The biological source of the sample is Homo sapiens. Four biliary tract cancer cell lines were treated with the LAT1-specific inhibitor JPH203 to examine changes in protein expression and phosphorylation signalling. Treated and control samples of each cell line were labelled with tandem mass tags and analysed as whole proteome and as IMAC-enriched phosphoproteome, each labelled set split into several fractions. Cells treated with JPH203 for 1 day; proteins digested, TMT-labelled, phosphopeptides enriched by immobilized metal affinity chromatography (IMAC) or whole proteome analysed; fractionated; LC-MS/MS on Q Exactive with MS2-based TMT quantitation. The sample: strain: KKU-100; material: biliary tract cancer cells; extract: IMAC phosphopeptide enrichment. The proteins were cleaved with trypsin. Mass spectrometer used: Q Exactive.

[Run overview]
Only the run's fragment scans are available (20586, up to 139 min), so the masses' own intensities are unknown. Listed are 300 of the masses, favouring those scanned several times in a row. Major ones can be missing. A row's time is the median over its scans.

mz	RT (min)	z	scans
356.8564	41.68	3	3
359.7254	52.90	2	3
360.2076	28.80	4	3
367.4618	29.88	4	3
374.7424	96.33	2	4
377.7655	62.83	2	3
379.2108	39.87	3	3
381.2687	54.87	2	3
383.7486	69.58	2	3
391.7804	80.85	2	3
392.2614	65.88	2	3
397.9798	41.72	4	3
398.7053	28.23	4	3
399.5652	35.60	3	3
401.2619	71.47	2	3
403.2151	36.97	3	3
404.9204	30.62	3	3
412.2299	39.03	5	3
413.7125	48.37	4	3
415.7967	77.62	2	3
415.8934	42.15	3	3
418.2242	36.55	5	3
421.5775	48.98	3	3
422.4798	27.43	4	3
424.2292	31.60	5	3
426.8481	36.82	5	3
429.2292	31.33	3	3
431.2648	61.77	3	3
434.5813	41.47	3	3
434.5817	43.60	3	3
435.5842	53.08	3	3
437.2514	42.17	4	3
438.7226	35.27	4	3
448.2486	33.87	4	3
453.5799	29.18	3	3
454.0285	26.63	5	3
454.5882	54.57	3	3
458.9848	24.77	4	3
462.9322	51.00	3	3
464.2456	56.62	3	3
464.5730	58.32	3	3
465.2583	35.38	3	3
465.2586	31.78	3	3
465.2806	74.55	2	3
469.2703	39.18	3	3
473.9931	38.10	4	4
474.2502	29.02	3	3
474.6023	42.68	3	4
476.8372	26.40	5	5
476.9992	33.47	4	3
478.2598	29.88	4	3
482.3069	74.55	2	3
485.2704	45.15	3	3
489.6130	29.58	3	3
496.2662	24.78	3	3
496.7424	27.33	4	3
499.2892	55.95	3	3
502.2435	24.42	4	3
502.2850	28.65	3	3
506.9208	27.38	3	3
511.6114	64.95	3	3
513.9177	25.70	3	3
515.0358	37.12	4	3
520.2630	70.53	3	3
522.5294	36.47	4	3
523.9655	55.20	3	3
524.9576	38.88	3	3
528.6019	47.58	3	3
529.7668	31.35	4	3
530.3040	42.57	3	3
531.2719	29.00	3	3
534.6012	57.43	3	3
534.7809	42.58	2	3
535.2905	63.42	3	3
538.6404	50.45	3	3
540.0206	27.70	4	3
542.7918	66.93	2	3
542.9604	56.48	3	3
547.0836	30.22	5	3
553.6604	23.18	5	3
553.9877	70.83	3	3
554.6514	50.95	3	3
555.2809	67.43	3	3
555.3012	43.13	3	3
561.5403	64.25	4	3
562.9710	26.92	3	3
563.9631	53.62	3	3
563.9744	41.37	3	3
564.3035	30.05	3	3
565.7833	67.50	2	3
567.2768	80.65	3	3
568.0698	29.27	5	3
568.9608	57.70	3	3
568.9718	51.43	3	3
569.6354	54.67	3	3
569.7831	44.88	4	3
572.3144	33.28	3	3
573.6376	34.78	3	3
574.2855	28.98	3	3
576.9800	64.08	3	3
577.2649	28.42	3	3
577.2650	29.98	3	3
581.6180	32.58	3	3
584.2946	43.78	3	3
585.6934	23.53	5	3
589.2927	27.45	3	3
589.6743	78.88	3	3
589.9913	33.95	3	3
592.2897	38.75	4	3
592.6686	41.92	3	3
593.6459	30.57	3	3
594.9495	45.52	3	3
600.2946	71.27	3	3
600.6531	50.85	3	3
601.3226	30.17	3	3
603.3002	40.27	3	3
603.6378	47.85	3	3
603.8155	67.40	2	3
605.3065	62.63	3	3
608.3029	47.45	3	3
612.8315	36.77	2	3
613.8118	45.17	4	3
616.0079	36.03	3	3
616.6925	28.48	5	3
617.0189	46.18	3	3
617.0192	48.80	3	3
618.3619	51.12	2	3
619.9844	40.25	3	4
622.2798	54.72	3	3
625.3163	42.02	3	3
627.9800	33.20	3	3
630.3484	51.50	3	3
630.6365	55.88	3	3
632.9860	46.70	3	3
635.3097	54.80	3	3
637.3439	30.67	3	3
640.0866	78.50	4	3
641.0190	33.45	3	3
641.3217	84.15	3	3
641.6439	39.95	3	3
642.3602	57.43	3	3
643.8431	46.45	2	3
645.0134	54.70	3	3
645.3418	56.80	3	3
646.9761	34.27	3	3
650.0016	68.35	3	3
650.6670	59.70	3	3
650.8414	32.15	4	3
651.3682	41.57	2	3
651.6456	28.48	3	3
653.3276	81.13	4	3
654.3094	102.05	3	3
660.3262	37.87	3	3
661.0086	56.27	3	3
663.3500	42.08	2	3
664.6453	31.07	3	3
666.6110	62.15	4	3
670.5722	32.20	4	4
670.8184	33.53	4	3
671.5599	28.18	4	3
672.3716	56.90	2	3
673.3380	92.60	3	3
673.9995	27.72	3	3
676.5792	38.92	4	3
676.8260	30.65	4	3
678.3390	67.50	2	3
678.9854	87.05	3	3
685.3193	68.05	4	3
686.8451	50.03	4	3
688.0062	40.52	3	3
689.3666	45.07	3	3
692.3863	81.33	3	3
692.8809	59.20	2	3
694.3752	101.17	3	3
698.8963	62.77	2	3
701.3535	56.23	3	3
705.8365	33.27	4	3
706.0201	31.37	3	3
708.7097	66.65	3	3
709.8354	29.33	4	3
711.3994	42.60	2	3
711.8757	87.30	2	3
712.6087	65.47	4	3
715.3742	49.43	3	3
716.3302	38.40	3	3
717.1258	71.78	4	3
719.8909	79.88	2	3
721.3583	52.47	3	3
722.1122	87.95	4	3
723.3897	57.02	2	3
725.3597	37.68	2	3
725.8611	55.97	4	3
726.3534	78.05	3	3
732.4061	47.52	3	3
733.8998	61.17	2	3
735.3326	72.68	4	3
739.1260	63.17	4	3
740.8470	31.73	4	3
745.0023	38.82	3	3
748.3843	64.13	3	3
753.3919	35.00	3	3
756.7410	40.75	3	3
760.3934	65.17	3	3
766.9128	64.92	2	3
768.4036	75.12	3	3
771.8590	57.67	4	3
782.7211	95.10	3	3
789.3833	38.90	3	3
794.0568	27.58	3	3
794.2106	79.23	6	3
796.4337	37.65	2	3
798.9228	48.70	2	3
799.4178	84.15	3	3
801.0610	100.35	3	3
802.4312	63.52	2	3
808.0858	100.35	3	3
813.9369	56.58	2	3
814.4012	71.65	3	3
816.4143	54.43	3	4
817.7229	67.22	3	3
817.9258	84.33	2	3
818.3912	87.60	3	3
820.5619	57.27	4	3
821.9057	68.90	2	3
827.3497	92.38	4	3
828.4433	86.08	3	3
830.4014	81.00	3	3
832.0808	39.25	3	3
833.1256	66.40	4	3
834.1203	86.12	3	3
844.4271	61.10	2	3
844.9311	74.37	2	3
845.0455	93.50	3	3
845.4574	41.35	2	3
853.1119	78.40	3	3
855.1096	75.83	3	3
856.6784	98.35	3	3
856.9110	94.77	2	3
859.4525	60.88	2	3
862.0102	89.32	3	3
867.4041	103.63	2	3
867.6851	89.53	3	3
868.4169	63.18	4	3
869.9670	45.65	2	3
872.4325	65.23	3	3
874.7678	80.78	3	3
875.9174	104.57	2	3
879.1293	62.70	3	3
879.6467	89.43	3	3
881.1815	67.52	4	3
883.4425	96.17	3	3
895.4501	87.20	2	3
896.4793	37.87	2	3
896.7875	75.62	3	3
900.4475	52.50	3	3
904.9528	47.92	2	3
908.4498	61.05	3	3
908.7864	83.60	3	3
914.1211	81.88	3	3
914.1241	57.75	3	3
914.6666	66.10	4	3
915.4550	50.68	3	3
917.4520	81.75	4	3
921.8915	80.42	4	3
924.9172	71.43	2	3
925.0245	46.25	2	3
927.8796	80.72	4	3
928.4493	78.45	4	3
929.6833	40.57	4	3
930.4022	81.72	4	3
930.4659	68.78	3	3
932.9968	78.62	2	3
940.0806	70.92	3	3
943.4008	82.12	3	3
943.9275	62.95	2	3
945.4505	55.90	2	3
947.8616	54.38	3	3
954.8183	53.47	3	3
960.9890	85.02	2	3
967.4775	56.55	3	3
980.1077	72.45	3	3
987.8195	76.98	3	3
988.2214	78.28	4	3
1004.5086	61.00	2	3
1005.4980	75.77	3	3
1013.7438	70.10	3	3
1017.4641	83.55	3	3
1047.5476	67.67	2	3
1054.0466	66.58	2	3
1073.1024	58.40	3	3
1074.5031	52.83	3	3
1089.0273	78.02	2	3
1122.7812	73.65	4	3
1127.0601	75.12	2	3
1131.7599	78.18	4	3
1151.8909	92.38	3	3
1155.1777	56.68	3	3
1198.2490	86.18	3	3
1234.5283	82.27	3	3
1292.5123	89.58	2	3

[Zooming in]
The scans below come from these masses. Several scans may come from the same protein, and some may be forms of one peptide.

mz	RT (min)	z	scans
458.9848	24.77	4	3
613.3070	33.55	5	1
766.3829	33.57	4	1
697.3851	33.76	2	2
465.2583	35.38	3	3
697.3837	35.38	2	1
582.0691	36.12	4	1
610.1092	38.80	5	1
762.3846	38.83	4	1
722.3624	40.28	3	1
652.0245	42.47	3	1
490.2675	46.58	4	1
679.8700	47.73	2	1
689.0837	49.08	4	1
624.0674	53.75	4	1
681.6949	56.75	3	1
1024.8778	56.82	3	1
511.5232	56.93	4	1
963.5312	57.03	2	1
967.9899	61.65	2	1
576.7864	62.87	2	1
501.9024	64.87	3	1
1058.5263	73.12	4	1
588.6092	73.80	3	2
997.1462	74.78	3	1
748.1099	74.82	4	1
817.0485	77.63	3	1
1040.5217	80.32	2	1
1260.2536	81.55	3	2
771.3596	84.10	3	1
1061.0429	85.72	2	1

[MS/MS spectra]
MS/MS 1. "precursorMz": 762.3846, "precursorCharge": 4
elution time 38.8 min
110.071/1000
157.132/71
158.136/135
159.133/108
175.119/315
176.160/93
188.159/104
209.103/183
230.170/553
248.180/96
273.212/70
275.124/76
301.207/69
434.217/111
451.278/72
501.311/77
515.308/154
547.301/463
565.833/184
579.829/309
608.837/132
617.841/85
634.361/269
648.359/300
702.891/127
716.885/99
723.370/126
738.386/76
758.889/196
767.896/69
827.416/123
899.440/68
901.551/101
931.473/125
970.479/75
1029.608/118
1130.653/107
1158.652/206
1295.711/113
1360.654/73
Possible identities:
* [TMT6plex]-AK[TMT6plex]NEQEHHAGGDS[Phospho]QK[TMT6plex]DIMQR (prob. 99%)
Identified fragments:
imm. H: 110.07
cleaved tag: 230.17
y4: 547.30
y1: 175.12
b6(2+): 579.83
b7(2+): 648.36
b6: 1158.65
y12-H3PO4(2+): 758.89
int(HA): 209.10
b5(2+): 515.31
y8-H3PO4(2+): 608.84
y11-H3PO4(2+): 723.37
y13-H3PO4(2+): 827.42
b5: 1029.61
b7: 1295.71
y3: 434.22
a6: 1130.65
b4: 901.55
b8(2+): 716.89
int(HH): 275.12
b4(2+): 451.28
a1: 273.21
b1: 301.21

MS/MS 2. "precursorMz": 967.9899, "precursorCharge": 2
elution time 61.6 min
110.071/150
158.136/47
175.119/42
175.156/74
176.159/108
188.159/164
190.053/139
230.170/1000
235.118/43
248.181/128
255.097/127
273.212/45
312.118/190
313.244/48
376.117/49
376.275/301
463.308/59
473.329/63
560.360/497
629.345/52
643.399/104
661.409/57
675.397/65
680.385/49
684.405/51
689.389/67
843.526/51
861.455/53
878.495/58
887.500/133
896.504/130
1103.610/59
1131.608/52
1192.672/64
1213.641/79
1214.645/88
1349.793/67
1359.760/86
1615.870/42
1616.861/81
Possible identities:
* [Acetyl]-M[Oxidation]EGIS[Phospho]NFK[TMT6plex]TPSK[TMT6plex] (prob. 50%)
* [Acetyl]-M[Oxidation]EGISNFK[TMT6plex]T[Phospho]PSK[TMT6plex] (prob. 45%)
Identified fragments for the first candidate:
cleaved tag: 230.17
y3: 560.36
y1: 376.28
b3-CH4SO: 312.12
b1: 190.05
b2-CH4SO: 255.10
y4-H2O: 643.40
y2: 463.31
y4: 661.41
b3: 376.12

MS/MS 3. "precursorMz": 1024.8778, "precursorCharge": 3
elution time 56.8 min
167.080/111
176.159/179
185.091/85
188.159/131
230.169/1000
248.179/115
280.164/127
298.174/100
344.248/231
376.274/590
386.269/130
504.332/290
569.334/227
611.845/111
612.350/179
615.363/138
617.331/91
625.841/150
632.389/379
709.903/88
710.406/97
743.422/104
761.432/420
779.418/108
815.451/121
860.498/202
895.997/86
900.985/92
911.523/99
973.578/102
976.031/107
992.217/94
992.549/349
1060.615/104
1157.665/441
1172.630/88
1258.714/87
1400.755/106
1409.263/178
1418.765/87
Possible identities:
* [TMT6plex]-RNS[Phospho]VERPAEPVAGAATPSLVEQQK[TMT6plex] (prob. 50%)
* [TMT6plex]-RNSVERPAEPVAGAAT[Phospho]PSLVEQQK[TMT6plex] (prob. 45%)
Identified fragments for the first candidate:
cleaved tag: 230.17
y1: 376.27
y8: 1157.67
y4: 761.43
y3: 632.39
y2: 504.33
b3-H3PO4: 569.33
y5: 860.50
b9-H3PO4(2+): 625.84
y3-NH3: 615.36
b1: 386.27
int(PSL-H2O): 280.16
int(PS-H2O): 167.08
y7: 1060.62
y4-H2O: 743.42
y6: 973.58
int(PSL): 298.17
parent-H3PO4(3+): 992.22
y9: 1258.71
int(PS): 185.09

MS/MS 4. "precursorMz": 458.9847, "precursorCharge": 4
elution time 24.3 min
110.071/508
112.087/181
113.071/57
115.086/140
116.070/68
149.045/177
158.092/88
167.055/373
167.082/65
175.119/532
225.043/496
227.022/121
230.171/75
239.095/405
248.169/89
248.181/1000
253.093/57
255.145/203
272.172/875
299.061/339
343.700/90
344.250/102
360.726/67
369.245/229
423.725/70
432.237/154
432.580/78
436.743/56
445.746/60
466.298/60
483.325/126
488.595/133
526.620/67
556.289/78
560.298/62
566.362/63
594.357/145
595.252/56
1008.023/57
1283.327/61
Possible identities: unidentified

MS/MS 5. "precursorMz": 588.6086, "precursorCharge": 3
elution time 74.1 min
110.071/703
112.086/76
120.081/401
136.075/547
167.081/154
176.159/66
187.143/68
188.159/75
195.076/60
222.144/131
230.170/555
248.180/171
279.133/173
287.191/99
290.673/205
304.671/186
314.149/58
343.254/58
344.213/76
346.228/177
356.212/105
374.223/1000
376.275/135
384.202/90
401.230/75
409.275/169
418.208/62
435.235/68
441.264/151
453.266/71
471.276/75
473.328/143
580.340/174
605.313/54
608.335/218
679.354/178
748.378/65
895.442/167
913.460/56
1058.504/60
Possible identities:
* [TMT6plex]-GSPHYFS[Phospho]PFRPY (prob. 98%)
Identified fragments:
b2: 374.22
imm. H: 110.07
cleaved tag: 230.17
imm. Y: 136.08
imm. F: 120.08
b4: 608.34
b4(2+): 304.67
y5: 679.35
a2: 346.23
a4: 580.34
y2: 279.13
y7-H3PO4: 895.44
b2-H2O: 356.21
b1: 287.19
imm. R-NH3: 112.09
int(PFR): 401.23
b3: 471.28
b3-H2O: 453.27
y3: 435.24
y6-H3PO4: 748.38
y3-NH3: 418.21
y8-H3PO4: 1058.50

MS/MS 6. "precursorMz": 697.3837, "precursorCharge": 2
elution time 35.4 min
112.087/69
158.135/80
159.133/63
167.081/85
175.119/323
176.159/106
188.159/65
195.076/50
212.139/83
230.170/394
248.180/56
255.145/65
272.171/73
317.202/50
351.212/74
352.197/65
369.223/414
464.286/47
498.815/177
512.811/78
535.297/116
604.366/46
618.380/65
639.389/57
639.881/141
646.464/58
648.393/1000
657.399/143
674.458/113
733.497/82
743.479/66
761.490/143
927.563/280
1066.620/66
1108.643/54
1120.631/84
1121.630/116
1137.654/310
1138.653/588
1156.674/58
Possible identities:
* [TMT6plex]-SK[TMT6plex]SPS[Phospho]PPR (prob. 99%)
Identified fragments:
parent-H3PO4(2+): 648.39
y3: 369.22
cleaved tag: 230.17
y1: 175.12
b5-H3PO4: 927.56
b3: 761.49
y5-H3PO4: 535.30
b2: 674.46
a3: 733.50
b6-H3PO4(2+): 512.81
y3-H2O: 351.21
y2: 272.17
imm. R-NH3: 112.09
b3-H2O: 743.48
y2-NH3: 255.15
y3-NH3: 352.20
a2: 646.46
b1: 317.20
b5-H3PO4(2+): 464.29

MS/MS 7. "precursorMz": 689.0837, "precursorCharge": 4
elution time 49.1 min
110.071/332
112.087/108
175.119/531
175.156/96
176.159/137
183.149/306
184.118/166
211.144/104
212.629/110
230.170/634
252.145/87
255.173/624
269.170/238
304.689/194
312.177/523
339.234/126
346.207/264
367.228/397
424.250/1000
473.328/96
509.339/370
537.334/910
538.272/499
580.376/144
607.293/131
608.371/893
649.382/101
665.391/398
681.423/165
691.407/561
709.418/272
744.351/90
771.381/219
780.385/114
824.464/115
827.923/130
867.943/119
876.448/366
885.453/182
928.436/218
Possible identities:
* [TMT6plex]-HGLAT[Phospho]PPLSSTLRSPSHS[Phospho]PEHR (prob. 55%)
* [TMT6plex]-HGLATPPLSSTLRS[Phospho]PSHS[Phospho]PEHR (prob. 30%)
Identified fragments for the first candidate:
b2: 424.25
b3: 537.33
b4: 608.37
cleaved tag: 230.17
b5-H3PO4: 691.41
y1: 175.12
y2: 312.18
y4: 538.27
b1: 367.23
a3: 509.34
imm. H: 110.07
int(PL-CO): 183.15
b5-H3PO4(2+): 346.21
b3(2+): 269.17
b5-H2O: 771.38
y8-H3PO4: 928.44
b4(2+): 304.69
y16-H3PO4(2+): 885.45
b1(2+): 184.12
a4: 580.38
y5-H3PO4: 607.29
a1: 339.23
y14-H3PO4(2+): 780.39
b2(2+): 212.63
imm. R-NH3: 112.09
int(PL): 211.14
y6-H3PO4: 744.35

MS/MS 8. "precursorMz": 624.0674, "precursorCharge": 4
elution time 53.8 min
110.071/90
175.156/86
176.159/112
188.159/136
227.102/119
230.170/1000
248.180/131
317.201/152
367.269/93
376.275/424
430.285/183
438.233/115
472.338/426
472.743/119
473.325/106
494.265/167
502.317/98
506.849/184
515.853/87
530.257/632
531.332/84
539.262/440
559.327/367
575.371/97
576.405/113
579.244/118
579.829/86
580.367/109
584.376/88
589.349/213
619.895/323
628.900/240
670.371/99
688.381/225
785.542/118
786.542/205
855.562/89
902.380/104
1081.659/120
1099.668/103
Possible identities:
* [TMT6plex]-SLEC[Carbamidomethyl]RS[Phospho]DPES[Phospho]PIK[TMT6plex]K[TMT6plex] (prob. 99%)
Identified fragments:
cleaved tag: 230.17
b7-H3PO4(2+): 530.26
y4(2+): 472.34
y1: 376.28
b3: 559.33
y7-H3PO4(2+): 619.90
y5-H3PO4(2+): 506.85
b2: 430.29
b1: 317.20
int(PE): 227.10
b6-H3PO4(2+): 472.74
b7(2+): 579.24
b5(2+): 438.23
y2(2+): 367.27
a3: 531.33

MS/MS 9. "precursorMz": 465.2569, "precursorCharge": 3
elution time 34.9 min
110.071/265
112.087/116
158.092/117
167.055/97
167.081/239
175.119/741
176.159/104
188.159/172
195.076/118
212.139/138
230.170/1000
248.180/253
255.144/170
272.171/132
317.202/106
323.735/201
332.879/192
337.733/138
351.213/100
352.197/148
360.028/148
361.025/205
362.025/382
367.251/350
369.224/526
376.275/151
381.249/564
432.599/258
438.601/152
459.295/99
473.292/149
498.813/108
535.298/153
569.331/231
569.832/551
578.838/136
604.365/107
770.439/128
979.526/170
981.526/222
The same neutral mass as scan 6, in a different charge state. The peaks in common include scan 6's b1, y1, y2 and y3.
Possible identities:
* [TMT6plex]-SK[TMT6plex]SPS[Phospho]PPR (prob. 99%)
Identified fragments:
cleaved tag: 230.17
y1: 175.12
b3(2+): 381.25
y3: 369.22
parent-H3PO4(3+): 432.60
y2-NH3: 255.14
y5-H3PO4: 535.30
y3-NH3: 352.20
b2(2+): 337.73
y2: 272.17
y1-NH3: 158.09
imm. R-NH3: 112.09
b1: 317.20
y3-H2O: 351.21

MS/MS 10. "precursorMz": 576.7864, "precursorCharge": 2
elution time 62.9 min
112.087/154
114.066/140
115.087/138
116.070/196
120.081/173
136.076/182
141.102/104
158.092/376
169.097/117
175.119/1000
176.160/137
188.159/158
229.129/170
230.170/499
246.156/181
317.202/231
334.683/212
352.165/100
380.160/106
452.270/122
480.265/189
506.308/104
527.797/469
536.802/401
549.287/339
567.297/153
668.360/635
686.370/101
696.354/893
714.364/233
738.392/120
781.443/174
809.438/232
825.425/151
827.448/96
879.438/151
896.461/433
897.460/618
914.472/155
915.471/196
Possible identities:
* [TMT6plex]-SYS[Phospho]FIAR (prob. 99%)
Identified fragments:
y1: 175.12
b4-H3PO4: 696.35
cleaved tag: 230.17
parent-H3PO4(2+): 527.80
y1-NH3: 158.09
b3-H3PO4: 549.29
b5-H3PO4: 809.44
b1: 317.20
b2: 480.27
imm. Y: 136.08
y2: 246.16
imm. F: 120.08
y2-NH3: 229.13
imm. R-NH3: 112.09
a2: 452.27
y6-H3PO4: 738.39
y4: 506.31

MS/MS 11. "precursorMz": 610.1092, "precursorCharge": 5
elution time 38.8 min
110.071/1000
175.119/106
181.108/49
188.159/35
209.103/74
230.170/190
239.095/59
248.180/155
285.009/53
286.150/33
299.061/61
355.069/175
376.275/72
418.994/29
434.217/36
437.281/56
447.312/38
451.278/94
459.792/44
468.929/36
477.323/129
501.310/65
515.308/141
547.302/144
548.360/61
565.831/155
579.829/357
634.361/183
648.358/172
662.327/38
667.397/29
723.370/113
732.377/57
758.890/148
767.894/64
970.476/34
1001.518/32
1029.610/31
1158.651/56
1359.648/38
The same neutral mass as scan 1, at another charge and at about the same time. Shared peaks include scan 1's b5, b5(2+), b6, b6(2+), b7(2+), y1, y3 and y4.
Possible identities:
* [TMT6plex]-AK[TMT6plex]NEQEHHAGGDS[Phospho]QK[TMT6plex]DIMQR (prob. 99%)
Identified fragments:
imm. H: 110.07
b6(2+): 579.83
cleaved tag: 230.17
b7(2+): 648.36
y12-H3PO4(2+): 758.89
y4: 547.30
b5(2+): 515.31
y11-H3PO4(2+): 723.37
y1: 175.12
b4(2+): 451.28
int(HA): 209.10
b6: 1158.65
int(HA-CO): 181.11
y5: 662.33
y3: 434.22
y2-NH3: 286.15
b5: 1029.61

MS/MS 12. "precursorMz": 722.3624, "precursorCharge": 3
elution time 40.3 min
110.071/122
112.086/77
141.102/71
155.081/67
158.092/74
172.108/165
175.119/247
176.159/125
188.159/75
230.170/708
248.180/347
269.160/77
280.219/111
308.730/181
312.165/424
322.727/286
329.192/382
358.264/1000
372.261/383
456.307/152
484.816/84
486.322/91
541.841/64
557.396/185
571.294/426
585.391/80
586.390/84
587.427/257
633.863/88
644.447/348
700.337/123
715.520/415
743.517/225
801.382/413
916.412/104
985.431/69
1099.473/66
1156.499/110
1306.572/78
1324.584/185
Possible identities:
* [TMT6plex]-K[TMT6plex]GVPAGNS[Phospho]DTEGGQPGR (prob. 99%)
Identified fragments:
cleaved tag: 230.17
y6: 571.29
y3-NH3: 312.17
a3: 715.52
y8: 801.38
b3(2+): 372.26
y3: 329.19
b2: 644.45
b2(2+): 322.73
b1: 587.43
y1: 175.12
b3: 743.52
y14-H3PO4: 1324.58
b5(2+): 456.31
y7: 700.34
y12-H3PO4: 1156.50
y9: 916.41
b9-H3PO4(2+): 633.86
b6(2+): 484.82
imm. R-NH3: 112.09
y1-NH3: 158.09
y10-H3PO4: 985.43
int(PG): 155.08
y11-H3PO4: 1099.47
b7(2+): 541.84

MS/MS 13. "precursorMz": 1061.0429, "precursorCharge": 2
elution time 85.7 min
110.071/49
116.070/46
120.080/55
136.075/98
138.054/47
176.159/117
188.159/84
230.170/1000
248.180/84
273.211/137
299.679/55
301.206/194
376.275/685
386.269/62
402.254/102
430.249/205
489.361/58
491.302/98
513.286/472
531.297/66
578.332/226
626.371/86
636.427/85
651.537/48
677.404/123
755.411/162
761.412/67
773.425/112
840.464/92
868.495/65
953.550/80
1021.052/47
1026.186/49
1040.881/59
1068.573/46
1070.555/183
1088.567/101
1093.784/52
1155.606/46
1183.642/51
Possible identities:
* [TMT6plex]-AET[Phospho]LELSDLYVSDK[TMT6plex] (prob. 98%)
Identified fragments:
cleaved tag: 230.17
y1: 376.28
b3-H3PO4: 513.29
y3: 578.33
b2: 430.25
b1: 301.21
b8-H3PO4: 1070.56
b5-H3PO4: 755.41
a1: 273.21
y4: 677.40
a2: 402.25
y2: 491.30
imm. Y: 136.08
y5: 840.46
b4-H3PO4: 626.37
y6: 953.55
b6-H3PO4: 868.50
b9-H3PO4: 1183.64
y7: 1068.57
y8: 1155.61

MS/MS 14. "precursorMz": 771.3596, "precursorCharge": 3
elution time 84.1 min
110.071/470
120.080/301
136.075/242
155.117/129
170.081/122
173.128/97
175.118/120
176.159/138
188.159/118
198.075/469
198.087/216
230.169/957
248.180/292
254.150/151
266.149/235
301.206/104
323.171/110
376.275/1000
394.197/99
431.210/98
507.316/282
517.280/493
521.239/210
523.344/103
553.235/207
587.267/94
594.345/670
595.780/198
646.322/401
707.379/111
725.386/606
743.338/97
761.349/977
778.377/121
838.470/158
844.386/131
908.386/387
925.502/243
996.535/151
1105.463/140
Possible identities:
* [TMT6plex]-ATDEDM[Oxidation]QS[Phospho]LASLMSMK[TMT6plex] (prob. 99%)
Identified fragments:
y1: 376.28
b5: 761.35
cleaved tag: 230.17
y3: 594.35
y4: 725.39
b3: 517.28
b4: 646.32
b6: 908.39
y2: 507.32
y6: 925.50
y5: 838.47
y7: 996.54
b8-H3PO4: 1105.46
b6-CH4SO: 844.39
y4-H2O: 707.38
b1: 301.21
b5-H2O: 743.34

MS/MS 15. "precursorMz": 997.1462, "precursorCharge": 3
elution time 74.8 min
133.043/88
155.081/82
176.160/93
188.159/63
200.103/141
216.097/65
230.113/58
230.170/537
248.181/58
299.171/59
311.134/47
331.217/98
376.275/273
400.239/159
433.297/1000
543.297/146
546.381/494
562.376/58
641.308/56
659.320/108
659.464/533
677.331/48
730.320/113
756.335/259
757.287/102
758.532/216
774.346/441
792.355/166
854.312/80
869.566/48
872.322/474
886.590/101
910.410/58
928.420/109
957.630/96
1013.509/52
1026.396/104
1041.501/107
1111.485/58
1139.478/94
Possible identities:
* [TMT6plex]-TS[Phospho]GSDDPGIC[Carbamidomethyl]SNTDSTQAQVLLGK[TMT6plex] (prob. 65%)
* [TMT6plex]-TSGS[Phospho]DDPGIC[Carbamidomethyl]SNTDSTQAQVLLGK[TMT6plex] (prob. 30%)
Identified fragments for the first candidate:
y2: 433.30
cleaved tag: 230.17
y4: 659.46
y3: 546.38
b6: 872.32
b6-H3PO4: 774.35
y1: 376.28
y5: 758.53
b2-H3PO4: 400.24
int(QA): 200.10
b8-H3PO4: 928.42
b5-H3PO4: 659.32
b9-H3PO4: 1041.50
b8: 1026.40
y6: 886.59
b1: 331.22
y7: 957.63
b9: 1139.48
imm. C(cam): 133.04
int(PG): 155.08
b6-H2O: 854.31
int(NT): 216.10
int(AQV): 299.17
int(TQ): 230.11
a9: 1111.49
y6-NH3: 869.57

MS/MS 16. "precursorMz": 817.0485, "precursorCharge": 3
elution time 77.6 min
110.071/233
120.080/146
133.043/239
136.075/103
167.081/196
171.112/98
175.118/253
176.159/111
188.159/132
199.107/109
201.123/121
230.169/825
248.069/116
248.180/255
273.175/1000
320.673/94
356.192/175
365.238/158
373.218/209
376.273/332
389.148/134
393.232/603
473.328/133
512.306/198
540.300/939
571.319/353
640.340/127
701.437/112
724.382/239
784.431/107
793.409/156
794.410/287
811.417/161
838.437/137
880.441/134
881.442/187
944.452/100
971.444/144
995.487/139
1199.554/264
Possible identities:
* [TMT6plex]-YFPSSC[Carbamidomethyl]LDLNSPTS[Phospho]PTPTR (prob. 98%)
Identified fragments:
b2: 540.30
cleaved tag: 230.17
b1: 393.23
y5: 571.32
b8: 1199.55
y1: 175.12
b4: 724.38
imm. C(cam): 133.04
y3: 373.22
a2: 512.31
y3-NH3: 356.19
b5: 811.42
a1: 365.24
b5-H2O: 793.41
imm. F: 120.08
b6: 971.44
y8-H3PO4: 838.44
int(C[Carbamidomethyl]LD): 389.15
y6-H3PO4: 640.34
int(SC[Carbamidomethyl]): 248.07
int(PT): 199.11
imm. Y: 136.08
int(PT-CO): 171.11
y6-H3PO4(2+): 320.67

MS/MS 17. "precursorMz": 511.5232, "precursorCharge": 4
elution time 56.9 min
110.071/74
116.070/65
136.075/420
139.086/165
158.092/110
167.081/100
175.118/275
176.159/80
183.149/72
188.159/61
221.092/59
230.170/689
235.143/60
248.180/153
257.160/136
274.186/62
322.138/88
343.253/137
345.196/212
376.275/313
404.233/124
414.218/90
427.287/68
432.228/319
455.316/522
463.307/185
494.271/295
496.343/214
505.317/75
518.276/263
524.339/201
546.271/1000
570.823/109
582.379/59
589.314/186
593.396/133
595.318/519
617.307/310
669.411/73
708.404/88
Possible identities:
* [TMT6plex]-DSNAPK[TMT6plex]S[Phospho]PLTGYVR (prob. 99%)
Identified fragments:
b3: 546.27
cleaved tag: 230.17
int(PK[TMT6plex]): 455.32
y5: 595.32
imm. Y: 136.08
b2: 432.23
b4: 617.31
y4: 494.27
y1: 175.12
a3: 518.28
b1: 345.20
a4: 589.31
y2-NH3: 257.16
a2: 404.23
y1-NH3: 158.09
b7-H3PO4(2+): 570.82
b2-H2O: 414.22
y6: 708.40
int(TGY): 322.14
y2: 274.19
int(GY): 221.09

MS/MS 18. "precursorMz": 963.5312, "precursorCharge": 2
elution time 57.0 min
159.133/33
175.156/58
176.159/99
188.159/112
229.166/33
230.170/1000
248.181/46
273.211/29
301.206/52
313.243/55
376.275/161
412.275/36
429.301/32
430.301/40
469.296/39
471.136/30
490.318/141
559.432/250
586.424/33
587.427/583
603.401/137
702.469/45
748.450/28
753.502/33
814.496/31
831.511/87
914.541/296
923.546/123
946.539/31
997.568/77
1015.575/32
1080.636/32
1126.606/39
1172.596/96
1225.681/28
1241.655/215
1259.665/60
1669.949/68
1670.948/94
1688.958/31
Possible identities:
* [TMT6plex]-K[TMT6plex]PS[Phospho]EDEVLNK[TMT6plex] (prob. 99%)
Identified fragments:
cleaved tag: 230.17
b1: 587.43
parent-H3PO4(2+): 914.54
a1: 559.43
y9-H3PO4: 1241.66
y1: 376.28
y2: 490.32
y3: 603.40
y5: 831.51
b5-H3PO4: 997.57
y4: 702.47
b6-H3PO4: 1126.61
b3-H3PO4: 753.50
y6: 946.54
b7-H3PO4: 1225.68

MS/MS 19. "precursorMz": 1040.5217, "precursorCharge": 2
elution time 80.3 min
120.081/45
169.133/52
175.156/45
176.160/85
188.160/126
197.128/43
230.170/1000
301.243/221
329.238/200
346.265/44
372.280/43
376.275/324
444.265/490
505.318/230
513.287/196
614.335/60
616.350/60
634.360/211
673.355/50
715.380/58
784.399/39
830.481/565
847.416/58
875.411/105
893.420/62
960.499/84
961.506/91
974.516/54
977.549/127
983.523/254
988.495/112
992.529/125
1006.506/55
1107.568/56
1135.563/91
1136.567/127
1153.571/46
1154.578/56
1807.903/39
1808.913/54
Possible identities: no peptide assigned

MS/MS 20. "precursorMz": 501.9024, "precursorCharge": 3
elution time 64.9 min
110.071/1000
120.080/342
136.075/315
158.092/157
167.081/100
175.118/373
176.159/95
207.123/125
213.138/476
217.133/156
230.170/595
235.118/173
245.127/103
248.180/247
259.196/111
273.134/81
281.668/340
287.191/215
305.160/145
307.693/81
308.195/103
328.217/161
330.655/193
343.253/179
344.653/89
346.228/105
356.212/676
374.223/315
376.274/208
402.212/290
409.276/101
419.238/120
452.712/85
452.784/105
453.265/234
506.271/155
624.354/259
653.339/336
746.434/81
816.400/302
Relative to scan 5, this peptide measures about 260.12 Da lighter. Shared peaks include that scan's b1. Moved by the same mass: scan 5's y3 to 175.12 (y1 here), y5 to 419.24 (y3 here).
Possible identities:
* [TMT6plex]-GS[Phospho]PHYFSPFR (prob. 99%)
Identified fragments:
imm. H: 110.07
b2-H3PO4: 356.21
cleaved tag: 230.17
y1: 175.12
imm. F: 120.08
y5: 653.34
imm. Y: 136.08
y6: 816.40
y3-NH3: 402.21
b3-H3PO4: 453.27
b1: 287.19
int(PH): 235.12
y1-NH3: 158.09
y4: 506.27
y2-NH3: 305.16
int(PH-CO): 207.12
y3: 419.24
a1: 259.20
y4-NH3(2+): 245.13
b4(2+): 344.65

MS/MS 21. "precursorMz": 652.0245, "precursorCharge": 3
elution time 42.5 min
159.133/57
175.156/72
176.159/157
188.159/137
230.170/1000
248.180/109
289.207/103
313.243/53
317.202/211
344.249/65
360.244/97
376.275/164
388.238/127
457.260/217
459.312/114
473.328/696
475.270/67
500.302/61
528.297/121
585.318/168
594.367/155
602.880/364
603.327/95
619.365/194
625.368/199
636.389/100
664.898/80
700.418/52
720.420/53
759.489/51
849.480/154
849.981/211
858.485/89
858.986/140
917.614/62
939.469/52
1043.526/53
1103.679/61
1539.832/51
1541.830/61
Possible identities:
* [TMT6plex]-SAS[Phospho]AGPAGESK[TMT6plex]PK[TMT6plex] (prob. 99%)
Identified fragments:
cleaved tag: 230.17
y2: 473.33
b3-H3PO4: 457.26
b1: 317.20
parent-H3PO4(3+): 619.37
b5-H3PO4: 585.32
y1: 376.28
b2: 388.24
b4-H3PO4: 528.30
y4(2+): 459.31
a1: 289.21
y8(2+): 636.39
a2: 360.24
y9(2+): 664.90
y4: 917.61
y6: 1103.68
b9-H3PO4: 939.47
y10(2+): 700.42

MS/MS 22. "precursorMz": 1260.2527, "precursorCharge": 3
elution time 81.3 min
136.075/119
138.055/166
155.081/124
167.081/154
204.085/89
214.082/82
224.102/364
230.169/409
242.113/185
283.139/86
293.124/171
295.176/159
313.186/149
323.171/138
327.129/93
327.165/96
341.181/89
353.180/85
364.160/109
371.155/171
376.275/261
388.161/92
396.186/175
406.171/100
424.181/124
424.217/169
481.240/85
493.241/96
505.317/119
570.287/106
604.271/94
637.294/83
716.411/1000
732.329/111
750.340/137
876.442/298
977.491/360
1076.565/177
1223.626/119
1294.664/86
Possible identities: no peptide assigned

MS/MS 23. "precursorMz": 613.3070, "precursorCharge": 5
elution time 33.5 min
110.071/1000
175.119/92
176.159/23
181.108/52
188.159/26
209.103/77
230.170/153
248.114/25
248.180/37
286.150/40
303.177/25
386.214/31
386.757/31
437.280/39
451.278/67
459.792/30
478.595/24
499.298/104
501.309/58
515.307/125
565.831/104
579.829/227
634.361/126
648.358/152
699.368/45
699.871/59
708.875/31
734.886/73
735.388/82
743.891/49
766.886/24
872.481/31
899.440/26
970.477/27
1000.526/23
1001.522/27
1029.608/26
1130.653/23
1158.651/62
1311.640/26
Relative to scan 11, the neutral mass is about 15.99 Da heavier. Recurring here: scan 11's b4(2+), b5, b5(2+), b6, b6(2+), b7(2+) and y1.
Possible identities:
* [TMT6plex]-AK[TMT6plex]NEQEHHAGGDS[Phospho]QK[TMT6plex]DIM[Oxidation]QR (prob. 90%)
Identified fragments:
imm. H: 110.07
b6(2+): 579.83
cleaved tag: 230.17
b7(2+): 648.36
b5(2+): 515.31
y4-CH4SO: 499.30
y1: 175.12
int(HA): 209.10
b4(2+): 451.28
b6: 1158.65
int(HA-CO): 181.11
b9-NH3(2+): 743.89
y2-NH3: 286.15
b3(2+): 386.76
y3-CH4SO: 386.21
b5: 1029.61
y2: 303.18
y12-H3PO4(2+): 766.89
a6: 1130.65

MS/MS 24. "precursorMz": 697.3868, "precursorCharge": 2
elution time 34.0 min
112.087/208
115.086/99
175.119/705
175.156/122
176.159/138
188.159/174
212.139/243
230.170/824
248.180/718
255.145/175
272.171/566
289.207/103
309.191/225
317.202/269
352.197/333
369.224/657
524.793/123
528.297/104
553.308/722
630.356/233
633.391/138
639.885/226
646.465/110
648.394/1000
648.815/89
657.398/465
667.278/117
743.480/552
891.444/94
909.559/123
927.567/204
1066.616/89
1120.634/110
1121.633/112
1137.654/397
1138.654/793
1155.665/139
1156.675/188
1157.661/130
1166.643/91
Same precursor as scan 6. A modification may sit on another residue here, which would move the fragments between the two sites. Recurring here: scan 6's b1, y1, y2 and y3.
Possible identities:
* [TMT6plex]-SK[TMT6plex]S[Phospho]PSPPR (prob. 98%)
Identified fragments:
parent-H3PO4(2+): 648.39
cleaved tag: 230.17
y5: 553.31
y1: 175.12
y3: 369.22
y2: 272.17
b3-H3PO4: 743.48
y3-NH3: 352.20
b1: 317.20
imm. R-NH3: 112.09
b5-H3PO4: 927.57
y2-NH3: 255.15
a2: 646.47
a1: 289.21

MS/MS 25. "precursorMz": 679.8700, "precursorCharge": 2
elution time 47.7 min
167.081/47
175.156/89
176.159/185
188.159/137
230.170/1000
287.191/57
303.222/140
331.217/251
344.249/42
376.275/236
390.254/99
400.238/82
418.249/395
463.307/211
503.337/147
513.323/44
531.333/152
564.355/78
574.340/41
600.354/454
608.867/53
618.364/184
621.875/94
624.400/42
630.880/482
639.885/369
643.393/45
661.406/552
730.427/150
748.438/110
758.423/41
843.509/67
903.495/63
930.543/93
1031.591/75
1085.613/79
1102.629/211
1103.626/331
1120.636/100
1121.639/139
Possible identities:
* [TMT6plex]-TSLS[Phospho]PTSK[TMT6plex] (prob. 98%)
Identified fragments:
cleaved tag: 230.17
y4: 661.41
parent-H3PO4(2+): 630.88
b4-H3PO4: 600.35
b2: 418.25
b1: 331.22
y1: 376.28
y2: 463.31
b3: 531.33
y5-H3PO4: 730.43
a3: 503.34
a1: 303.22
a2: 390.25
y7-H3PO4: 930.54
b2-H2O: 400.24
y3: 564.36
y6-H3PO4: 843.51
y4-H2O: 643.39
b3-H2O: 513.32

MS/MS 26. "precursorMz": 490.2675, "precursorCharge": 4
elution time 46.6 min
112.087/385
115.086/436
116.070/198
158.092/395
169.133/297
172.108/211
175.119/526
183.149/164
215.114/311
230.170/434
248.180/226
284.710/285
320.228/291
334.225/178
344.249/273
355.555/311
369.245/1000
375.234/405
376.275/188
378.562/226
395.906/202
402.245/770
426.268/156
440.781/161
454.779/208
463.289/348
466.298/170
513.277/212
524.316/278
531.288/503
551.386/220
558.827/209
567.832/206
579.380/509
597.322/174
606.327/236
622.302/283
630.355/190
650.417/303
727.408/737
Possible identities:
* [TMT6plex]-RPLAPSGRS[Phospho]PVEGLGR (prob. 98%)
Identified fragments:
y4: 402.25
y7: 727.41
y1: 175.12
b3-NH3: 579.38
y5: 531.29
cleaved tag: 230.17
y1-NH3: 158.09
imm. R-NH3: 112.09
y2-NH3: 215.11
b8(3+): 355.56
b4-NH3: 650.42
b8-NH3(2+): 524.32
y5-H2O: 513.28
b7(2+): 454.78
y6: 630.36
b4(2+): 334.23
y12-H3PO4(2+): 597.32
b2-NH3: 466.30
b6(2+): 426.27

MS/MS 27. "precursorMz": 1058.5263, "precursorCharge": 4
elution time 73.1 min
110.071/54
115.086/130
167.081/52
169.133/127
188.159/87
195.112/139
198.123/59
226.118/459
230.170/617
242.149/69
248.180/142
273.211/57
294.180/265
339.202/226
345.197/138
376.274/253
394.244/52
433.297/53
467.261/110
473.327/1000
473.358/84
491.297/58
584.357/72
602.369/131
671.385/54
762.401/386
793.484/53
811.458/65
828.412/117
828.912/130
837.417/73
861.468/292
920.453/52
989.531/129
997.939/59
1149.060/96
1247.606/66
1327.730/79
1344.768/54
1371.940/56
Possible identities:
* [TMT6plex]-DSS[Phospho]TSYTETK[TMT6plex]DPSSGQEVATPPVPQLQVC[Carbamidomethyl]EPK[TMT6plex] selected as M+1 (prob. 25%)
* [TMT6plex]-DSSTS[Phospho]YTETK[TMT6plex]DPSSGQEVATPPVPQLQVC[Carbamidomethyl]EPK[TMT6plex] selected as M+1 (prob. 20%)
* [TMT6plex]-DS[Phospho]STSYTETK[TMT6plex]DPSSGQEVATPPVPQLQVC[Carbamidomethyl]EPK[TMT6plex] selected as M+1 (prob. 15%)
* [TMT6plex]-DSST[Phospho]SYTETK[TMT6plex]DPSSGQEVATPPVPQLQVC[Carbamidomethyl]EPK[TMT6plex] selected as M+1 (prob. 15%)
Identified fragments for the first candidate:
y2: 473.33
cleaved tag: 230.17
int(PQ): 226.12
y4: 762.40
y5: 861.47
int(PPV): 294.18
y1: 376.27
int(PQL): 339.20
int(PP): 195.11
b1: 345.20
y3: 602.37
b11-H3PO4(2+) isotope: 828.91
y6: 989.53
b11-H3PO4(2+): 828.41
int(PQLQ): 467.26
y9: 1327.73
y3-H2O: 584.36
int(QL): 242.15
int(PQ-CO): 198.12
b13-H3PO4(2+): 920.45

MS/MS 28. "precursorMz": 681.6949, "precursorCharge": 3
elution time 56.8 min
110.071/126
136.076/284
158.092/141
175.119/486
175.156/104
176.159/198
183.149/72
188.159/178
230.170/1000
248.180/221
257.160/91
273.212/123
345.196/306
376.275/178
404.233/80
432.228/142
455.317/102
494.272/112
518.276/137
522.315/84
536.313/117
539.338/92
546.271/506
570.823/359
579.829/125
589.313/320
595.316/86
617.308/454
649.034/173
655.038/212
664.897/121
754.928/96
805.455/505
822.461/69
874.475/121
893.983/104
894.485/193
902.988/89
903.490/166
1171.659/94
The same neutral mass as scan 17, at another charge and at about the same time. Recurring here: that scan's b1, b2, b3, b4, y1, y4 and y5.
Possible identities:
* [TMT6plex]-DSNAPK[TMT6plex]S[Phospho]PLTGYVR (prob. 99%)
Identified fragments:
cleaved tag: 230.17
b3: 546.27
y7: 805.46
y1: 175.12
b4: 617.31
b7-H3PO4(2+): 570.82
a4: 589.31
b1: 345.20
imm. Y: 136.08
parent-H3PO4(3+): 649.03
b2: 432.23
y1-NH3: 158.09
a3: 518.28
y10-H3PO4(2+): 664.90
y8-H3PO4: 874.48
b6(2+): 536.31
y4: 494.27
int(PK[TMT6plex]): 455.32
b11-H3PO4(2+): 754.93
y2-NH3: 257.16
y5: 595.32
a2: 404.23

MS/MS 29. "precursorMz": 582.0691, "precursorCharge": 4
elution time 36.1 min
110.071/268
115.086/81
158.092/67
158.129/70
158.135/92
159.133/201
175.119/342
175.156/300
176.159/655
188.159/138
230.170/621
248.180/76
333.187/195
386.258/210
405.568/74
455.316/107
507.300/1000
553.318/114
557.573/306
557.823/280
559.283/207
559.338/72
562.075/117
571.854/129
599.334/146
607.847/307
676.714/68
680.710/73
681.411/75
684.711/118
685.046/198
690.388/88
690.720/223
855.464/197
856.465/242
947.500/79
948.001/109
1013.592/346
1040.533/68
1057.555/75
Possible identities:
* [TMT6plex]-S[Phospho]K[TMT6plex]ESARDPK[TMT6plex]PEASR (prob. 50%)
* [TMT6plex]-SK[TMT6plex]ES[Phospho]ARDPK[TMT6plex]PEASR (prob. 40%)
Identified fragments for the first candidate:
y7(2+): 507.30
cleaved tag: 230.17
y7: 1013.59
y1: 175.12
b7-H3PO4(2+): 607.85
parent-H3PO4(4+): 557.57
parent-H3PO4(4+) isotope: 557.82
y5: 559.28
a3: 855.46
y3: 333.19
int(PK[TMT6plex]PE): 681.41
y1-NH3: 158.09

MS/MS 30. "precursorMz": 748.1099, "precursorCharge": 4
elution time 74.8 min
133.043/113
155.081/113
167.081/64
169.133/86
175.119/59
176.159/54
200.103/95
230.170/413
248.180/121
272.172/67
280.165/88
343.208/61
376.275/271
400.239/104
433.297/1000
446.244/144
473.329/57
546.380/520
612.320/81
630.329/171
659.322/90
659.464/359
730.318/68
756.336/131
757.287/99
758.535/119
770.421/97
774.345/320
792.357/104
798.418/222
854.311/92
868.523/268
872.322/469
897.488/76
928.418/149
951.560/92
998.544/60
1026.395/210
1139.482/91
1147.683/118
Possible identities:
* [TMT6plex]-TS[Phospho]GSDDPGIC[Carbamidomethyl]SNTDSTQAQVLLGK[TMT6plex] (prob. 40%)
* [TMT6plex]-TSGS[Phospho]DDPGIC[Carbamidomethyl]SNTDSTQAQVLLGK[TMT6plex] (prob. 30%)
* [TMT6plex]-T[Phospho]SGSDDPGIC[Carbamidomethyl]SNTDSTQAQVLLGK[TMT6plex] (prob. 20%)
Identified fragments for the first candidate:
y2: 433.30
y3: 546.38
b6: 872.32
cleaved tag: 230.17
y4: 659.46
b6-H3PO4: 774.35
y1: 376.28
b8: 1026.40
b8-H3PO4: 928.42
y5: 758.54
imm. C(cam): 133.04
int(PG): 155.08
b2-H3PO4: 400.24
int(QA): 200.10
b6-H2O: 854.31
b9: 1139.48
b5-H3PO4: 659.32

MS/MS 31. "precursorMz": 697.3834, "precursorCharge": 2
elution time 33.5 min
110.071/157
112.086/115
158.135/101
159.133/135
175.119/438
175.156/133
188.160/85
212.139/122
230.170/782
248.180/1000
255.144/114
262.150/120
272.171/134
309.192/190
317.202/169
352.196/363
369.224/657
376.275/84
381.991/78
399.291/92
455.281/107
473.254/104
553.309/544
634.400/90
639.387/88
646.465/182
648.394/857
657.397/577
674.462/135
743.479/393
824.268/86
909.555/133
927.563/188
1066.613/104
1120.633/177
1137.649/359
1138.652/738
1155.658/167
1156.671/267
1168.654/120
Same precursor as scan 6, but 2 min earlier. A modification may sit on another residue here, which would move the fragments between the two sites. Recurring here: scan 6's b1, b2, y1, y2 and y3.
Possible identities:
* [TMT6plex]-SK[TMT6plex]S[Phospho]PSPPR (prob. 98%)
Identified fragments:
parent-H3PO4(2+): 648.39
cleaved tag: 230.17
y3: 369.22
y5: 553.31
y1: 175.12
b3-H3PO4: 743.48
y3-NH3: 352.20
b5-H3PO4: 927.56
a2: 646.47
b1: 317.20
b2: 674.46
y2: 272.17
imm. R-NH3: 112.09
y2-NH3: 255.14

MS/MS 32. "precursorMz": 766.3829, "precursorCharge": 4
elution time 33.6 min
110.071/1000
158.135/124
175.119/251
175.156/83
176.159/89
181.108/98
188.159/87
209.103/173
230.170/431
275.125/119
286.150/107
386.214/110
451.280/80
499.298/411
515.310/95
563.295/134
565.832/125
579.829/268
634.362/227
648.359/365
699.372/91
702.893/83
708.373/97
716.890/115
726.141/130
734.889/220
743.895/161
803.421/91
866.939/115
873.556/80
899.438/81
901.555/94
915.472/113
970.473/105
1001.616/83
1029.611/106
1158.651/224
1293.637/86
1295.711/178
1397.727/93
The same neutral mass as scan 23, in a different charge state and at about the same time. The peaks in common include scan 23's b4(2+), b5, b5(2+), b6, b6(2+), b7(2+) and y1.
Possible identities:
* [TMT6plex]-AK[TMT6plex]NEQEHHAGGDS[Phospho]QK[TMT6plex]DIM[Oxidation]QR (prob. 90%)
Identified fragments:
imm. H: 110.07
cleaved tag: 230.17
y4-CH4SO: 499.30
b7(2+): 648.36
b6(2+): 579.83
y1: 175.12
b6: 1158.65
b7: 1295.71
int(HA): 209.10
b9-NH3(2+): 743.90
y4: 563.30
int(HH): 275.13
b12(2+): 866.94
b8(2+): 716.89
y3-CH4SO: 386.21
y2-NH3: 286.15
b5: 1029.61
int(HA-CO): 181.11
b8-NH3(2+): 708.37
b5(2+): 515.31
b4: 901.56
a5: 1001.62
b4(2+): 451.28
a4: 873.56

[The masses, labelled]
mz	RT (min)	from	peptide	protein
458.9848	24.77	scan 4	no label	-
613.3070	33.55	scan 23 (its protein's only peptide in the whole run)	[TMT6plex]-AK[TMT6plex]NEQEHHAGGDS[Phospho]QK[TMT6plex]DIM[Oxidation]QR	GALNT7 (rests on one peptide)
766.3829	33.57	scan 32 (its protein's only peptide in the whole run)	[TMT6plex]-AK[TMT6plex]NEQEHHAGGDS[Phospho]QK[TMT6plex]DIM[Oxidation]QR	GALNT7 (rests on one peptide)
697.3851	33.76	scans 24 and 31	[TMT6plex]-SK[TMT6plex]S[Phospho]PSPPR	ACIN1
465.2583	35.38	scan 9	[TMT6plex]-SK[TMT6plex]SPS[Phospho]PPR	ACIN1
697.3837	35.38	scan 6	[TMT6plex]-SK[TMT6plex]SPS[Phospho]PPR	ACIN1
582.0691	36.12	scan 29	[TMT6plex]-S[Phospho]K[TMT6plex]ESARDPK[TMT6plex]PEASR (site uncertain)	DIDO1
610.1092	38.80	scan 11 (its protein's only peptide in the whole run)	[TMT6plex]-AK[TMT6plex]NEQEHHAGGDS[Phospho]QK[TMT6plex]DIMQR	GALNT7 (rests on one peptide)
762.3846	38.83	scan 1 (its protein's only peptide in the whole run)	[TMT6plex]-AK[TMT6plex]NEQEHHAGGDS[Phospho]QK[TMT6plex]DIMQR	GALNT7 (rests on one peptide)
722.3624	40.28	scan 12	[TMT6plex]-K[TMT6plex]GVPAGNS[Phospho]DTEGGQPGR	ACIN1
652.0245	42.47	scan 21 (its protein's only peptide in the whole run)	[TMT6plex]-SAS[Phospho]AGPAGESK[TMT6plex]PK[TMT6plex]	RNF10 (rests on one peptide)
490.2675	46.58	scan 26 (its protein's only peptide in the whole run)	[TMT6plex]-RPLAPSGRS[Phospho]PVEGLGR	TSSC4 (rests on one peptide)
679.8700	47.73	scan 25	[TMT6plex]-TSLS[Phospho]PTSK[TMT6plex]	EHBP1
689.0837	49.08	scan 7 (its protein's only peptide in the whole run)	[TMT6plex]-HGLAT[Phospho]PPLSSTLRSPSHS[Phospho]PEHR (site uncertain)	CEP135 (rests on one peptide)
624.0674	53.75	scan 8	[TMT6plex]-SLEC[Carbamidomethyl]RS[Phospho]DPES[Phospho]PIK[TMT6plex]K[TMT6plex]	EHBP1
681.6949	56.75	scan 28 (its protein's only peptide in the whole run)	[TMT6plex]-DSNAPK[TMT6plex]S[Phospho]PLTGYVR	HMG20A (rests on one peptide)
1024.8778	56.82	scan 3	[TMT6plex]-RNS[Phospho]VERPAEPVAGAATPSLVEQQK[TMT6plex] (site uncertain)	DIDO1
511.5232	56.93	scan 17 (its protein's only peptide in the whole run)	[TMT6plex]-DSNAPK[TMT6plex]S[Phospho]PLTGYVR	HMG20A (rests on one peptide)
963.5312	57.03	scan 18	[TMT6plex]-K[TMT6plex]PS[Phospho]EDEVLNK[TMT6plex]	EHBP1
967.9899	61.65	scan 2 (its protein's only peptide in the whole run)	[Acetyl]-M[Oxidation]EGIS[Phospho]NFK[TMT6plex]TPSK[TMT6plex] (site uncertain)	PBK (rests on one peptide)
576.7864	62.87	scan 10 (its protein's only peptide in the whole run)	[TMT6plex]-SYS[Phospho]FIAR	CHERP (rests on one peptide)
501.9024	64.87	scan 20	[TMT6plex]-GS[Phospho]PHYFSPFR	SRSF9
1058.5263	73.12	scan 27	[TMT6plex]-DSS[Phospho]TSYTETK[TMT6plex]DPSSGQEVATPPVPQLQVC[Carbamidomethyl]EPK[TMT6plex] selected as M+1 (only a guess)	ACIN1, if the peptide is right
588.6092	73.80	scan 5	[TMT6plex]-GSPHYFS[Phospho]PFRPY	SRSF9
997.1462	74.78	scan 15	[TMT6plex]-TS[Phospho]GSDDPGIC[Carbamidomethyl]SNTDSTQAQVLLGK[TMT6plex] (site uncertain)	EHBP1
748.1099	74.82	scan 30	[TMT6plex]-TS[Phospho]GSDDPGIC[Carbamidomethyl]SNTDSTQAQVLLGK[TMT6plex] (site uncertain)	EHBP1
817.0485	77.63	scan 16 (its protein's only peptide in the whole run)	[TMT6plex]-YFPSSC[Carbamidomethyl]LDLNSPTS[Phospho]PTPTR	CDKL5 (rests on one peptide)
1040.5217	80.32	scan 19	no label	-
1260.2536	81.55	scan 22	no label	-
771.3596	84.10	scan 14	[TMT6plex]-ATDEDM[Oxidation]QS[Phospho]LASLMSMK[TMT6plex]	EHBP1
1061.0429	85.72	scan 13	[TMT6plex]-AET[Phospho]LELSDLYVSDK[TMT6plex]	EHBP1

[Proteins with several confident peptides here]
- Scans 3 and 29: 2 peptides of Death-inducer obliterator 1 (DIDO1, Q9BTC0). These scans cover residues 1454-1477 and 2217-2230 of its 2240 residues.
- Scans 5 and 20: 2 peptides of Serine/arginine-rich splicing factor 9 (SRSF9, Q13242). These scans cover residues 210-221 of its 221 residues.
- Scans 6, 9, 12, 24 and 31: 2 peptides of Apoptotic chromatin condensation inducer in the nucleus (ACIN1, Q9UKV3). These scans cover residues 384-391 and 831-847 of its 1341 residues. Scan 27 may belong here too.
- Scans 8, 13, 14, 15, 18, 25 and 30: 6 peptides of EH domain-binding protein 1 (EHBP1, Q8NDI1). These scans cover residues 164-179, 663-686, 692-705, 742-763 and 1056-1065 of its 1231 residues.